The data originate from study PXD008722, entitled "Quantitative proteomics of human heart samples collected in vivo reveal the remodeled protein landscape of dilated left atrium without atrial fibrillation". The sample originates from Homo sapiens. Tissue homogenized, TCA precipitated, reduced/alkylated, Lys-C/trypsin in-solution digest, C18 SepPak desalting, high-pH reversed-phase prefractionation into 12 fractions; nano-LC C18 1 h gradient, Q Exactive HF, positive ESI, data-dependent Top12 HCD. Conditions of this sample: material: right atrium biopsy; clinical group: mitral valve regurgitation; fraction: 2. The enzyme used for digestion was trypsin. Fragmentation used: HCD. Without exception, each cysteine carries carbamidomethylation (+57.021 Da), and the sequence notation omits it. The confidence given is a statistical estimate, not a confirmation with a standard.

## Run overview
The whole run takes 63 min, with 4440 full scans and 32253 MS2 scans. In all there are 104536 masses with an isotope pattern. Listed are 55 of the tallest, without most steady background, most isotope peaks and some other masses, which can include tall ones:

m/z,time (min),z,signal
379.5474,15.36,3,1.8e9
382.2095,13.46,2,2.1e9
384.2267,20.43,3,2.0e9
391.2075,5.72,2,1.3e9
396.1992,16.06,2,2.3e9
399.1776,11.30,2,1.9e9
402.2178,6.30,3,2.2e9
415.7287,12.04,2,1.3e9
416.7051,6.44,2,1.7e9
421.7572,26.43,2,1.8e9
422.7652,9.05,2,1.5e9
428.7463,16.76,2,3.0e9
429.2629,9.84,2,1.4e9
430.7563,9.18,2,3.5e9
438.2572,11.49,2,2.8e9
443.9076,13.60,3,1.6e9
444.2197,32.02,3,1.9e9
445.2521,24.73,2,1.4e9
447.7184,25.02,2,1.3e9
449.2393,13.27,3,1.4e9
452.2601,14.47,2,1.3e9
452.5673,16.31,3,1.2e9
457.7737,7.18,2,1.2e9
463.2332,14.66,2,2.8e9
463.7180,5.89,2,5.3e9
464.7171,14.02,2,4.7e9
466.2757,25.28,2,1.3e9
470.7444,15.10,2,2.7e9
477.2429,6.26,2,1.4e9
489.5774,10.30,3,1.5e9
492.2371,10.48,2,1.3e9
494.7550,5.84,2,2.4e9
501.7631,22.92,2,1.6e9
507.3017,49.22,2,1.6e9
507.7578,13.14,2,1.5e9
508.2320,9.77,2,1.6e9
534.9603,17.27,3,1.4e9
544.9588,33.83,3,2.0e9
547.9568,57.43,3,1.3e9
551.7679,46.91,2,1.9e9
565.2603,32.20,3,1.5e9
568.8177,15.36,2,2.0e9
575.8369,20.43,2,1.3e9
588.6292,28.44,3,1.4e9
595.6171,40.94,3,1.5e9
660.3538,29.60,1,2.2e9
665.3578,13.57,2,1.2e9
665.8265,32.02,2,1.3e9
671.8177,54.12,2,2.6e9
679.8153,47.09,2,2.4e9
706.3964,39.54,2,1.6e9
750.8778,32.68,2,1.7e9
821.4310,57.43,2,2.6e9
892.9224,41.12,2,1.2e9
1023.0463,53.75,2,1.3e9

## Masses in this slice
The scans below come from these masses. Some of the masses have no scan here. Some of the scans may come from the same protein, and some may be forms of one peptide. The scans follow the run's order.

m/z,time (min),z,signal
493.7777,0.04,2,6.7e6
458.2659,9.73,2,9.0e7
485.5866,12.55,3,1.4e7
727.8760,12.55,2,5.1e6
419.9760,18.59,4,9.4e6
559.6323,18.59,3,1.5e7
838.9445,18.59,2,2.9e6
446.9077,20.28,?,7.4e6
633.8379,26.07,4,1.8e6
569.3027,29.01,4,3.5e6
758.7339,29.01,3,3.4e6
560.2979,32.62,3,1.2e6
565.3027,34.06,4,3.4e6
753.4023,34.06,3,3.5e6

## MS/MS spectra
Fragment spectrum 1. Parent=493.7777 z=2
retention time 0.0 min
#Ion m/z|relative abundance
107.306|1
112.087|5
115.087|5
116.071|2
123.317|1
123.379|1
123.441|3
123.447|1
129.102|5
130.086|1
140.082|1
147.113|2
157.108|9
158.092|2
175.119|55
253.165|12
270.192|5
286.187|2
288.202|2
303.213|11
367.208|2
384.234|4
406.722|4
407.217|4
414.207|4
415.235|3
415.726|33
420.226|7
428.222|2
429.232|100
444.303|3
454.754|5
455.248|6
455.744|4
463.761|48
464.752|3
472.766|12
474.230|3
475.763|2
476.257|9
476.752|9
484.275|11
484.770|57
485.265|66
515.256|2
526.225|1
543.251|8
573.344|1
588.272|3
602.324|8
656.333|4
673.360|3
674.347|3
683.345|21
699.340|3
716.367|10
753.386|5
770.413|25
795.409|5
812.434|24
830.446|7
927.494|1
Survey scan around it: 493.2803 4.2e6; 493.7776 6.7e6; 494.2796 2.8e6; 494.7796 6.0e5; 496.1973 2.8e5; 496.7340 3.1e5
Explained peaks:
- 175.119: y1
- 444.303: y3
- 573.344: y4
- 830.446: y6
- 415.726: y6++
- 414.207: b3
- 543.251: b4
- 656.333: b5
- 812.434: b6
- 406.722: b6++
- 157.108: y1-H2O
- 158.092: y1-NH3
- 407.217: y6-NH3++
- 526.225: b4-NH3
- 795.409: b6-NH3
- 515.256: a4
- 484.770: precursor-H2O++
- 485.265: precursor-NH3++
- 270.192: LR internal
- 112.087: Imm-R-NH3
Interpretation: RQEELRR, 0.35 / REQERIR, 0.15 / RQEERLR, 0.10
The evidence is split between these peptides.

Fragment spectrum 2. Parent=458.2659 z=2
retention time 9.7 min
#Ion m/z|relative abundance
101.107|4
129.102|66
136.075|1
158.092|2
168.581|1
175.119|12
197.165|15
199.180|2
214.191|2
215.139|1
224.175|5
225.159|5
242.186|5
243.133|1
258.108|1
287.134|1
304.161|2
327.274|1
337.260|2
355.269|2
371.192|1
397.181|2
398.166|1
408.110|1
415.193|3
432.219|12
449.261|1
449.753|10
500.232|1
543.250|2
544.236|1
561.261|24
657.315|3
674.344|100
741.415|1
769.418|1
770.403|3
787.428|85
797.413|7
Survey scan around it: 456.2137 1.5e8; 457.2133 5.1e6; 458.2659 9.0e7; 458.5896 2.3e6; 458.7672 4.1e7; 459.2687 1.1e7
Explained peaks:
- 175.119: y1
- 304.161: y2
- 432.219: y3
- 561.261: y4
- 674.344: y5
- 787.428: y6
- 242.186: b2
- 355.269: b3
- 741.415: b6
- 158.092: y1-NH3
- 287.134: y2-NH3
- 415.193: y3-NH3
- 543.250: y4-H2O
- 544.236: y4-NH3
- 657.315: y5-NH3
- 769.418: y6-H2O
- 770.403: y6-NH3
- 224.175: b2-H2O
- 225.159: b2-NH3
- 337.260: b3-H2O
- 101.107: a1
- 214.191: a2
- 327.274: a3
- 449.261: precursor-H2O++
- 449.753: precursor-NH3++
- 215.139: LE-CO internal
- 243.133: LE internal
- 258.108: EQ internal
- 371.192: LEQ internal
- 500.232: LEQE internal
Interpretation: KLLEQER, 0.99

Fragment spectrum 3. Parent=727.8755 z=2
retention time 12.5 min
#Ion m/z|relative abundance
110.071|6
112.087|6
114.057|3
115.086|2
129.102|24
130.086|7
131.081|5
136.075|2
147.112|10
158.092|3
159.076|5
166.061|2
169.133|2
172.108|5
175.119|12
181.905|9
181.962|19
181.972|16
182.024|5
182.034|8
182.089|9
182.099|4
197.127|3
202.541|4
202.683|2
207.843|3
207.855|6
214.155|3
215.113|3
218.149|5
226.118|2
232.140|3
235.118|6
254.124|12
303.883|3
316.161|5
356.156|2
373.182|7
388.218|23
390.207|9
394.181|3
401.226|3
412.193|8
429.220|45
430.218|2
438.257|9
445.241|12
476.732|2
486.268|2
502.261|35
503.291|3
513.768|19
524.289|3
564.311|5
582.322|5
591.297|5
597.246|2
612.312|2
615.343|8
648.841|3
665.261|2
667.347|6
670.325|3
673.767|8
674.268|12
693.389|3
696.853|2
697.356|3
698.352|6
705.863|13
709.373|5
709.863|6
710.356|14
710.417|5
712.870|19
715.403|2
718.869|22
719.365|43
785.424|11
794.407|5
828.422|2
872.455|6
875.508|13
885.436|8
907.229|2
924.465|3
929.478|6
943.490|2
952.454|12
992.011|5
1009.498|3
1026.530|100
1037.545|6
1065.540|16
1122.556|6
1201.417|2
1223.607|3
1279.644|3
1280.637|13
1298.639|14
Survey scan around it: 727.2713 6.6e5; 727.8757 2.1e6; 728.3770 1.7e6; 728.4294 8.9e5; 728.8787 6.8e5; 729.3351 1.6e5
Explained peaks:
- 175.119: y1
- 232.140: y2
- 390.207: y4
- 503.291: y5
- 785.424: y8
- 872.455: y9
- 929.478: y10
- 1026.530: y11
- 513.768: y11++
- 648.841: y14++
- 159.076: b2
- 429.220: b5
- 670.325: b8
- 952.454: b11
- 476.732: b11++
- 1065.540: b12
- 1122.556: b13
- 1223.607: b14
- 612.312: b14++
- 1280.637: b15
- 158.092: y1-NH3
- 215.113: y2-NH3
- 316.161: y3-NH3
- 373.182: y4-NH3
- 486.268: y5-NH3
- 1009.498: y11-NH3
- 1279.644: y14-NH3
- 412.193: b5-NH3
- 131.081: a2
- 401.226: a5
- 924.465: a11
- 1037.545: a12
- 718.869: precursor-H2O++
- 719.365: precursor-NH3++
- 226.118: PQ internal
- 112.087: Imm-R-NH3
Interpretation: SAGGRPGSGPQLGTGR, 0.99

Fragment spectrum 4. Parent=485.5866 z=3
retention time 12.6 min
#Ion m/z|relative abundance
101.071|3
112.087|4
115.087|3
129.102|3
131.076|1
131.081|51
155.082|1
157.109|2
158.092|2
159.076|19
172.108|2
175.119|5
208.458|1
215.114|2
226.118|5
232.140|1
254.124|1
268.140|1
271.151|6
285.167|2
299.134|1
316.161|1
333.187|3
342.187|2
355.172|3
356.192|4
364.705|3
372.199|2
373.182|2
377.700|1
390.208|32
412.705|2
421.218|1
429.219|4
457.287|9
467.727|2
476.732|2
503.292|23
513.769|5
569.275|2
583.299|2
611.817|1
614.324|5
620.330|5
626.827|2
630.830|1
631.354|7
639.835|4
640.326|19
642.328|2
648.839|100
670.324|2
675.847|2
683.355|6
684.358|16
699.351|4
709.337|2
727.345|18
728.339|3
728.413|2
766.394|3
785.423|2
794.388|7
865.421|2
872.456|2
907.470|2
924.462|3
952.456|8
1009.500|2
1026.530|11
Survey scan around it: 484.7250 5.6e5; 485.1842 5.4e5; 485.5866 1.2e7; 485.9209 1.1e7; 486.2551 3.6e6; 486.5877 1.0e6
The same neutral mass as scan 3, in a different charge state and at about the same time. Recurring here: scan 3's y2, y4, y5, y8, y9, y11, y11++ and y14++.
Explained peaks:
- 175.119: y1
- 232.140: y2
- 333.187: y3
- 390.208: y4
- 503.292: y5
- 631.354: y6
- 364.705: y7++
- 785.423: y8
- 872.456: y9
- 1026.530: y11
- 513.769: y11++
- 620.330: y13++
- 648.839: y14++
- 684.358: y15++
- 159.076: b2
- 429.219: b5
- 215.114: b5++
- 583.299: b7
- 670.324: b8
- 727.345: b9
- 412.705: b10++
- 952.456: b11
- 476.732: b11++
- 157.109: y1-H2O
- 158.092: y1-NH3
- 316.161: y3-NH3
- 372.199: y4-H2O
- 373.182: y4-NH3
- 614.324: y6-NH3
- 356.192: y7-NH3++
- 1009.500: y11-NH3
- 611.817: y13-NH3++
- 639.835: y14-H2O++
- 640.326: y14-NH3++
- 675.847: y15-NH3++
- 709.337: b9-H2O
- 355.172: b9-H2O++
- 467.727: b11-H2O++
- 131.081: a2
- 642.328: a8
- 699.351: a9
- 924.462: a11
- 155.082: PG internal
- 226.118: PQ internal
- 271.151: GGR internal
- 299.134: PGSG internal
- 342.187: AGGR internal
- 101.071: Imm-Q
- 112.087: Imm-R-NH3
Interpretation: SAGGRPGSGPQLGTGR, 0.99

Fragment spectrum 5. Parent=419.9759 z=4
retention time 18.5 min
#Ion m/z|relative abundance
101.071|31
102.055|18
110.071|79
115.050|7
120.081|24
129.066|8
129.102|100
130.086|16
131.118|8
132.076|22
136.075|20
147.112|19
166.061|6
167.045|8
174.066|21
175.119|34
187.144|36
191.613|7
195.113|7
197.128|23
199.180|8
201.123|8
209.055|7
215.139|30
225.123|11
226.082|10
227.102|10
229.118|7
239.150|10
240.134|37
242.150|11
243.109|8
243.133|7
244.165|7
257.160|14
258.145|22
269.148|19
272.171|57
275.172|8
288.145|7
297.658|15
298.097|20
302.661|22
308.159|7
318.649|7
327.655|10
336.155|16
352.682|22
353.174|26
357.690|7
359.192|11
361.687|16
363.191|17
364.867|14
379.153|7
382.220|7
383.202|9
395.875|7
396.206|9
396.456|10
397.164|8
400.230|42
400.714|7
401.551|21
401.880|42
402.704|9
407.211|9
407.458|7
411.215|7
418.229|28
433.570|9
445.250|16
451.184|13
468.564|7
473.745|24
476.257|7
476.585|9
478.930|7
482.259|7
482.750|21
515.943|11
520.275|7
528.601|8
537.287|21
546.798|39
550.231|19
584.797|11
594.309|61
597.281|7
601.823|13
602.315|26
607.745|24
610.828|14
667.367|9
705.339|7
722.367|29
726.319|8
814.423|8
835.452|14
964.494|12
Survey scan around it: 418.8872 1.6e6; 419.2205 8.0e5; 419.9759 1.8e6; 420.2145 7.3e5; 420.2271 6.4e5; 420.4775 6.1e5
Explained peaks:
- 175.119: y1
- 272.171: y2
- 400.230: y3
- 537.287: y4
- 269.148: y4++
- 594.309: y5
- 297.658: y5++
- 722.367: y6
- 361.687: y6++
- 835.452: y7
- 418.229: y7++
- 964.494: y8
- 482.750: y8++
- 546.798: y9++
- 364.867: y9+++
- 610.828: y10++
- 667.367: y11++
- 445.250: y11+++
- 478.930: y12+++
- 243.109: b2
- 382.220: y3-H2O
- 383.202: y3-NH3
- 705.339: y6-NH3
- 353.174: y6-NH3++
- 473.745: y8-H2O++
- 601.823: y10-H2O++
- 602.315: y10-NH3++
- 226.082: b2-NH3
- 101.071: Imm-Q
- 102.055: Imm-E
- 110.071: Imm-H
Interpretation: NQTLQKEIQGHQPR, 0.99

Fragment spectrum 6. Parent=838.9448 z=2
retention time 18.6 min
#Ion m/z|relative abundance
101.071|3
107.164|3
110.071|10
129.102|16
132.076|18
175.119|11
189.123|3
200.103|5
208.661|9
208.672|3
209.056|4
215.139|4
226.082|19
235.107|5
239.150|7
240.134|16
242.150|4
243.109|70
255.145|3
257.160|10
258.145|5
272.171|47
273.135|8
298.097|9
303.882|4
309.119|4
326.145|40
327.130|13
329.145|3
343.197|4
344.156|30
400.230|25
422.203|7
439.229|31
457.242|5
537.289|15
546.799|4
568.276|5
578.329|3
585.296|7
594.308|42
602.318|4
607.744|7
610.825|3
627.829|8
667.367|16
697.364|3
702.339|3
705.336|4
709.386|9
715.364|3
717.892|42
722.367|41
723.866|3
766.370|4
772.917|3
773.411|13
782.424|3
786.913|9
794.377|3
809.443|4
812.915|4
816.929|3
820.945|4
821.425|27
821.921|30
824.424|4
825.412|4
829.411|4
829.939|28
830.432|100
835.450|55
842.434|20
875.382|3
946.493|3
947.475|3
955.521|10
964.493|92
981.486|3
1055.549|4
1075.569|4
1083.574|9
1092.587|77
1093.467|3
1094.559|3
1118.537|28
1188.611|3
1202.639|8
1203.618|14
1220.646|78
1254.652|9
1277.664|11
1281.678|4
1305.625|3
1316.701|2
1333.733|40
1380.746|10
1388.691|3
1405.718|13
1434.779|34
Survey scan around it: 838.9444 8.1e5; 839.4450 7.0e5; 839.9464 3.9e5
Same neutral mass as scan 5, in a different charge state and at about the same time. Shared peaks include that scan's y4, y5, y6, y7, y8, y9++, y10++ and y11++.
Explained peaks:
- 175.119: y1
- 272.171: y2
- 400.230: y3
- 537.289: y4
- 594.308: y5
- 722.367: y6
- 835.450: y7
- 964.493: y8
- 1092.587: y9
- 546.799: y9++
- 1220.646: y10
- 610.825: y10++
- 1333.733: y11
- 667.367: y11++
- 1434.779: y12
- 717.892: y12++
- 243.109: b2
- 344.156: b3
- 457.242: b4
- 585.296: b5
- 842.434: b7
- 955.521: b8
- 1083.574: b9
- 1277.664: b11
- 1405.718: b12
- 255.145: y2-NH3
- 705.336: y6-NH3
- 946.493: y8-H2O
- 947.475: y8-NH3
- 1075.569: y9-NH3
- 1202.639: y10-H2O
- 1203.618: y10-NH3
- 602.318: y10-NH3++
- 1316.701: y11-NH3
- 709.386: y12-NH3++
- 772.917: y13-H2O++
- 773.411: y13-NH3++
- 226.082: b2-NH3
- 326.145: b3-H2O
- 327.130: b3-NH3
- 439.229: b4-H2O
- 568.276: b5-NH3
- 824.424: b7-H2O
- 825.412: b7-NH3
- 1388.691: b12-NH3
- 829.939: precursor-H2O++
- 830.432: precursor-NH3++
- 215.139: TL internal
- 240.134: KE-H2O internal
- 242.150: LQ internal
- 257.160: QK internal
- 258.145: KE internal
- 343.197: QTL internal
- 101.071: Imm-Q
- 110.071: Imm-H
Interpretation: NQTLQKEIQGHQPR, 0.99

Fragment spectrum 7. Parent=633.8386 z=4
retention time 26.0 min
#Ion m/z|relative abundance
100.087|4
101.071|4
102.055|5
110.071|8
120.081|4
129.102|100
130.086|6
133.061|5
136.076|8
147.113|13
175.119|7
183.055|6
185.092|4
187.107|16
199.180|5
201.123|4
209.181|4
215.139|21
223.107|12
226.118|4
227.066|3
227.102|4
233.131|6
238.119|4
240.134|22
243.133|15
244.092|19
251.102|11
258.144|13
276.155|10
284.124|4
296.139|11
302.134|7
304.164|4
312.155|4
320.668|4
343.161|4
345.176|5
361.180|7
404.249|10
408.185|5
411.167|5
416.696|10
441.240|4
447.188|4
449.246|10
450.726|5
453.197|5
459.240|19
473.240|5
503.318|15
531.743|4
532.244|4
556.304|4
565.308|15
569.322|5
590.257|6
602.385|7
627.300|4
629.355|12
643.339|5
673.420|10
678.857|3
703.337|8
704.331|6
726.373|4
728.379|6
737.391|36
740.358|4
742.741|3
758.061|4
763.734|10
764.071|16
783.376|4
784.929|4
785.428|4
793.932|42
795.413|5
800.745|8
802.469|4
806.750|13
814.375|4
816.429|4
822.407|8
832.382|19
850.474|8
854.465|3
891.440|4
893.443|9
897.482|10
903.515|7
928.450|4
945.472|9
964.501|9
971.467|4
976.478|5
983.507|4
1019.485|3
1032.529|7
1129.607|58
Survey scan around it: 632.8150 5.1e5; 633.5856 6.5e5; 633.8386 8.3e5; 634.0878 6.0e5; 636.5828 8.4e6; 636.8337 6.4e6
Explained peaks:
- 147.113: y1
- 276.155: y2
- 404.249: y3
- 503.318: y4
- 602.385: y5
- 673.420: y6
- 802.469: y7
- 903.515: y8
- 1129.607: y10
- 565.308: y10++
- 629.355: y11++
- 737.391: y13++
- 793.932: y14++
- 850.474: y15++
- 763.734: y20+++
- 806.750: y21+++
- 243.133: b2
- 704.331: b6
- 832.382: b7
- 416.696: b7++
- 945.472: b8
- 473.240: b8++
- 129.102: y1-H2O
- 130.086: y1-NH3
- 258.144: y2-H2O
- 556.304: y10-H2O++
- 728.379: y13-H2O++
- 784.929: y14-H2O++
- 814.375: b7-H2O
- 408.185: b7-NH3++
- 928.450: b8-NH3
- 215.139: a2
- 201.123: IS internal
- 227.102: PE internal
- 284.124: TEA-H2O internal
- 302.134: TEA internal
- 345.176: SEK internal
- 627.300: PETEAV internal
- 101.071: Imm-Q
- 102.055: Imm-E
- 764.071: y20+++ isotope
- 785.428: y14-H2O++ isotope
Interpretation: IEKEGM(ox)QLISEKPETEAVVKEK selected as M+1, 0.99

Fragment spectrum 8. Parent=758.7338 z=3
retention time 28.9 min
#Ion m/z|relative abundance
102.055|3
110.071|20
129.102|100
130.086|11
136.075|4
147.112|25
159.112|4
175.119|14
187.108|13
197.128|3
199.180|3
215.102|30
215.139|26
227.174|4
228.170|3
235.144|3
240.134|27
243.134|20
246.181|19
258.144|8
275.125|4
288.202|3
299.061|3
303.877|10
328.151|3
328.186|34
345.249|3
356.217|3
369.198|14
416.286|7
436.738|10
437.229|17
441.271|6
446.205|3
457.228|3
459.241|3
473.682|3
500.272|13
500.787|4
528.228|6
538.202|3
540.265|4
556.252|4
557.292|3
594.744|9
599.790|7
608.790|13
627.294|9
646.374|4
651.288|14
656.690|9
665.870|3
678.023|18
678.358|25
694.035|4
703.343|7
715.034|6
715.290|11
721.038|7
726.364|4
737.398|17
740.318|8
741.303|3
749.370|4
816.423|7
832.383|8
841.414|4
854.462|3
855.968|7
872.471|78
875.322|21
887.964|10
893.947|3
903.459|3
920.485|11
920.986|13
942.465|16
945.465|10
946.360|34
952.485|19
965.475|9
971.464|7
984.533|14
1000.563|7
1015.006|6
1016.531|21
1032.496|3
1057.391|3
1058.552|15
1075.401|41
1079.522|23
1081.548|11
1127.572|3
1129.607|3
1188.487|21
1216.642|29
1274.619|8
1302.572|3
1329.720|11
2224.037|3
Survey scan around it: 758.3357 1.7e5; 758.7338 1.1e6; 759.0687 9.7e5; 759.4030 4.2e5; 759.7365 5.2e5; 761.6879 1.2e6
Explained peaks:
- 147.112: y1
- 246.181: y2
- 345.249: y3
- 416.286: y4
- 646.374: y6
- 872.471: y8
- 436.738: y8++
- 1000.563: y9
- 500.787: y9++
- 1129.607: y10
- 1216.642: y11
- 1329.720: y12
- 887.964: y16++
- 952.485: y17++
- 1016.531: y18++
- 678.023: y18+++
- 721.038: y19+++
- 243.134: b2
- 500.272: b4
- 557.292: b5
- 832.383: b7
- 945.465: b8
- 1058.552: b9
- 1274.619: b11
- 965.475: b17++
- 1015.006: b18++
- 129.102: y1-H2O
- 130.086: y1-NH3
- 228.170: y2-H2O
- 854.462: y8-H2O
- 855.968: y16-CH4SO++
- 920.485: y17-CH4SO++
- 984.533: y18-CH4SO++
- 540.265: b5-NH3
- 1127.572: b10-H2O
- 215.139: a2
- 737.398: precursor-CH4SO+++
- 328.151: PET internal
- 446.205: GM(ox)QL internal
- 528.228: PETEA internal
- 627.294: PETEAV internal
- 102.055: Imm-E
- 678.358: y18+++ isotope
- 920.986: y17-CH4SO++ isotope
Interpretation: IEKEGM(ox)QLISEKPETEAVVK, 0.99

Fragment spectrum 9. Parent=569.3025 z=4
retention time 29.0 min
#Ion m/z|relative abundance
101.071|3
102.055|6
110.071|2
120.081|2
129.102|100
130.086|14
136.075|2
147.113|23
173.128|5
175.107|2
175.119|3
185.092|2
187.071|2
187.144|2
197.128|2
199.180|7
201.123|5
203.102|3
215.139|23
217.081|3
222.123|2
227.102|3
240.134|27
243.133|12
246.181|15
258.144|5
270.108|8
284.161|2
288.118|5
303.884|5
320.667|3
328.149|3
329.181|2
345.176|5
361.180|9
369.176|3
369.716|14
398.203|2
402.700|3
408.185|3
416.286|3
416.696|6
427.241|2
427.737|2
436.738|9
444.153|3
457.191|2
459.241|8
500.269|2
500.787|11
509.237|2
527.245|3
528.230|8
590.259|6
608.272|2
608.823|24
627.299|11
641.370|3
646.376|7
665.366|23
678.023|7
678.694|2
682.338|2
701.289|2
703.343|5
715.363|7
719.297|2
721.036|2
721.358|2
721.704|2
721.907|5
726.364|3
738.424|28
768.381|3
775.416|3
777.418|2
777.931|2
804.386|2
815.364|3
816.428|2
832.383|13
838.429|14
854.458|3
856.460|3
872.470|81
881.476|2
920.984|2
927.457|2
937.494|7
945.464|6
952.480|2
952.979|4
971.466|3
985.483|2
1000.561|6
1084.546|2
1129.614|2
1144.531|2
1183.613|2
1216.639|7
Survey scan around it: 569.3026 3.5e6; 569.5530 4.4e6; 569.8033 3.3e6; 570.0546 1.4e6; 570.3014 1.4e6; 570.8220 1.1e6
Same neutral mass as scan 8, at another charge and at about the same time. Recurring here: that scan's y8++, y9, y9++, y10, y11, y17++, y18+++ and y19+++.
Explained peaks:
- 147.113: y1
- 246.181: y2
- 173.128: y3++
- 416.286: y4
- 646.376: y6
- 775.416: y7
- 872.470: y8
- 436.738: y8++
- 1000.561: y9
- 500.787: y9++
- 1129.614: y10
- 1216.639: y11
- 608.823: y11++
- 665.366: y12++
- 721.907: y13++
- 952.480: y17++
- 678.023: y18+++
- 721.036: y19+++
- 243.133: b2
- 500.269: b4
- 832.383: b7
- 416.696: b7++
- 945.464: b8
- 129.102: y1-H2O
- 130.086: y1-NH3
- 854.458: y8-H2O
- 427.737: y8-H2O++
- 777.418: y14-NH3++
- 815.364: b7-NH3
- 408.185: b7-NH3++
- 881.476: b8-CH4SO
- 927.457: b8-H2O
- 215.139: a2
- 804.386: a7
- 187.071: EG internal
- 201.123: IS internal
- 217.081: SE internal
- 227.102: PE internal
- 240.134: EK-H2O internal
- 258.144: EK internal
- 328.149: PET internal
- 345.176: SEK internal
- 457.191: PETE internal
- 528.230: PETEA internal
- 627.299: PETEAV internal
- 101.071: Imm-Q
- 102.055: Imm-E
- 952.979: y17++ isotope
Interpretation: IEKEGM(ox)QLISEKPETEAVVK, 0.99

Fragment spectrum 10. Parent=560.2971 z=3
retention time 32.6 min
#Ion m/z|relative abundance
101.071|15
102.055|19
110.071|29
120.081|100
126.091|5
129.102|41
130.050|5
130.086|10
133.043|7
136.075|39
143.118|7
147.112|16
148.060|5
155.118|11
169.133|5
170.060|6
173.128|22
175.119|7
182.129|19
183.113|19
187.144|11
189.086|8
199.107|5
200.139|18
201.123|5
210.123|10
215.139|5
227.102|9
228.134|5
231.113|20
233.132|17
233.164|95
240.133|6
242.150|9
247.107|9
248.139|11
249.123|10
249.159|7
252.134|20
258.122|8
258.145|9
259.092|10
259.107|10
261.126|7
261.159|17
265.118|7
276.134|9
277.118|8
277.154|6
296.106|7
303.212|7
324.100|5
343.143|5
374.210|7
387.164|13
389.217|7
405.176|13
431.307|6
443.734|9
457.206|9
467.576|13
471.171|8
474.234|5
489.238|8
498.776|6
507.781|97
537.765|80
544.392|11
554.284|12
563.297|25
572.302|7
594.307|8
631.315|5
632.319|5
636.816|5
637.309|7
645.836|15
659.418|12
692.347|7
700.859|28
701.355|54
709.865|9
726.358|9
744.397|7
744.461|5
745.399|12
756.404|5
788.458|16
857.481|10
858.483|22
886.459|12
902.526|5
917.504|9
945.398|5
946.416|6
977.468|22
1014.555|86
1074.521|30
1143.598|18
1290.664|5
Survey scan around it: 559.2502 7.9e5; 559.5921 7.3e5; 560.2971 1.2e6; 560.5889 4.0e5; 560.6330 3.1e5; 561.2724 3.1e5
Explained peaks:
- 147.112: y1
- 303.212: y2
- 431.307: y3
- 544.392: y4
- 659.418: y5
- 788.458: y6
- 917.504: y7
- 1014.555: y8
- 507.781: y8++
- 1143.598: y9
- 572.302: y9++
- 1290.664: y10
- 645.836: y10++
- 709.865: y11++
- 261.159: b2
- 389.217: b3
- 129.102: y1-H2O
- 130.086: y1-NH3
- 498.776: y8-H2O++
- 563.297: y9-H2O++
- 700.859: y11-H2O++
- 701.355: y11-NH3++
- 233.164: a2
- 199.107: EP-CO internal
- 227.102: EP internal
- 242.150: IQ internal
- 248.139: QF-CO internal
- 249.123: FE-CO internal
- 259.092: EE internal
- 259.107: FE-H2O internal
- 276.134: QF internal
- 277.118: FE internal
- 387.164: QFE-H2O internal
- 405.176: QFE internal
- 471.171: PEED internal
- 101.071: Imm-Q
- 102.055: Imm-E
- 120.081: Imm-F
Interpretation: FIQFEPEEDIKRK, 0.99

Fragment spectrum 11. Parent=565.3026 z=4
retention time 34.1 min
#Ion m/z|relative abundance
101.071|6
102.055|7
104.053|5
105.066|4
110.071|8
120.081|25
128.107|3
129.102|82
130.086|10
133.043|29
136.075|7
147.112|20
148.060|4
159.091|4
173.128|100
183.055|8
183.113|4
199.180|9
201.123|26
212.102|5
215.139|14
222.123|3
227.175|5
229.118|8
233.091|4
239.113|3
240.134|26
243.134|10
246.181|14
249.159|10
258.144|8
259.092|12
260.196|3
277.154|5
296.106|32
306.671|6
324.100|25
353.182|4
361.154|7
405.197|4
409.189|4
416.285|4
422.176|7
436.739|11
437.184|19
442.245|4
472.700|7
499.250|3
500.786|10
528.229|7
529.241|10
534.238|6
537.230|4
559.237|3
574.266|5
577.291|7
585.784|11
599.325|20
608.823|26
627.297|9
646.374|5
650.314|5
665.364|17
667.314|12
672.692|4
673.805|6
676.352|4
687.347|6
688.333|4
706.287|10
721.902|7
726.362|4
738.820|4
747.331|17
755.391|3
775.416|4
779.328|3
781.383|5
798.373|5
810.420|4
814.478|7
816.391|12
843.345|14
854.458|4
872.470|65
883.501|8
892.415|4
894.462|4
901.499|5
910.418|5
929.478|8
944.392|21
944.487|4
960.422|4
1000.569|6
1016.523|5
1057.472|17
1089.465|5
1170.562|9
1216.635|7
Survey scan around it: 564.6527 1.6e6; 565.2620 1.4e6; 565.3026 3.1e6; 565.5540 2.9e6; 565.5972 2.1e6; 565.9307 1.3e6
Compared with scan 8, this peptide measures about 16.00 Da lighter. Shared peaks include that scan's y2, y4, y6, y8, y8++, y9, y9++ and y11. Moved by the same mass, divided by the ion's charge: scan 8's b7 to 816.391, b8 to 929.478, y17++ to 944.487, y18+++ to 672.692.
Explained peaks:
- 147.112: y1
- 246.181: y2
- 173.128: y3++
- 416.285: y4
- 646.374: y6
- 775.416: y7
- 872.470: y8
- 436.739: y8++
- 1000.569: y9
- 500.786: y9++
- 1216.635: y11
- 608.823: y11++
- 665.364: y12++
- 721.902: y13++
- 944.487: y17++
- 672.692: y18+++
- 243.134: b2
- 688.333: b6
- 816.391: b7
- 929.478: b8
- 129.102: y1-H2O
- 130.086: y1-NH3
- 854.458: y8-H2O
- 798.373: b7-H2O
- 215.139: a2
- 528.229: PETEA internal
- 627.297: PETEAV internal
- 101.071: Imm-Q
- 102.055: Imm-E
- 104.053: Imm-M
Interpretation: IEKEGMQLISEKPETEAVVK, 0.99
Looks chimeric with: SLCYIITHGDEKEE [z=3] - y1 148.060, b2 201.123, b3 361.154, y3 405.197, y4 534.238, y6 706.287, y7 843.345, y8 944.392, y9 1057.472, y10 1170.562

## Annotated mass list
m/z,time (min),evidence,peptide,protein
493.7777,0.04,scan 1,RQEELRR (only a guess),-
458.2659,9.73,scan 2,KLLEQER,GOLGA6L4 (or a close relative)
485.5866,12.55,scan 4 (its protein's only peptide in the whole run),SAGGRPGSGPQLGTGR,GIPC1 (rests on one peptide)
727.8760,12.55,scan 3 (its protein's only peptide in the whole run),SAGGRPGSGPQLGTGR,GIPC1 (rests on one peptide)
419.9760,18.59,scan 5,NQTLQKEIQGHQPR,SPTBN1
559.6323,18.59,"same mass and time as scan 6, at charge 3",NQTLQKEIQGHQPR,SPTBN1
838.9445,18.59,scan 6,NQTLQKEIQGHQPR,SPTBN1
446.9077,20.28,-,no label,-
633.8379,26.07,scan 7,IEKEGM(ox)QLISEKPETEAVVKEK selected as M+1,SPTBN1
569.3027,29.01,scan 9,IEKEGM(ox)QLISEKPETEAVVK,SPTBN1
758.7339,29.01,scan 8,IEKEGM(ox)QLISEKPETEAVVK,SPTBN1
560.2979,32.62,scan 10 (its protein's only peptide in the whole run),FIQFEPEEDIKRK,UFSP2 (rests on one peptide)
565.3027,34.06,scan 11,IEKEGMQLISEKPETEAVVK,SPTBN1
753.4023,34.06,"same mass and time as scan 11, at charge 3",IEKEGMQLISEKPETEAVVK,SPTBN1

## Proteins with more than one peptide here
- Scans 5, 6, 7, 8, 9 and 11: 3 peptides of Spectrin beta chain, non-erythrocytic 1 (SPTBN1, Q01082). These scans cover residues 1333-1354 and 1527-1540 of its 2364 residues.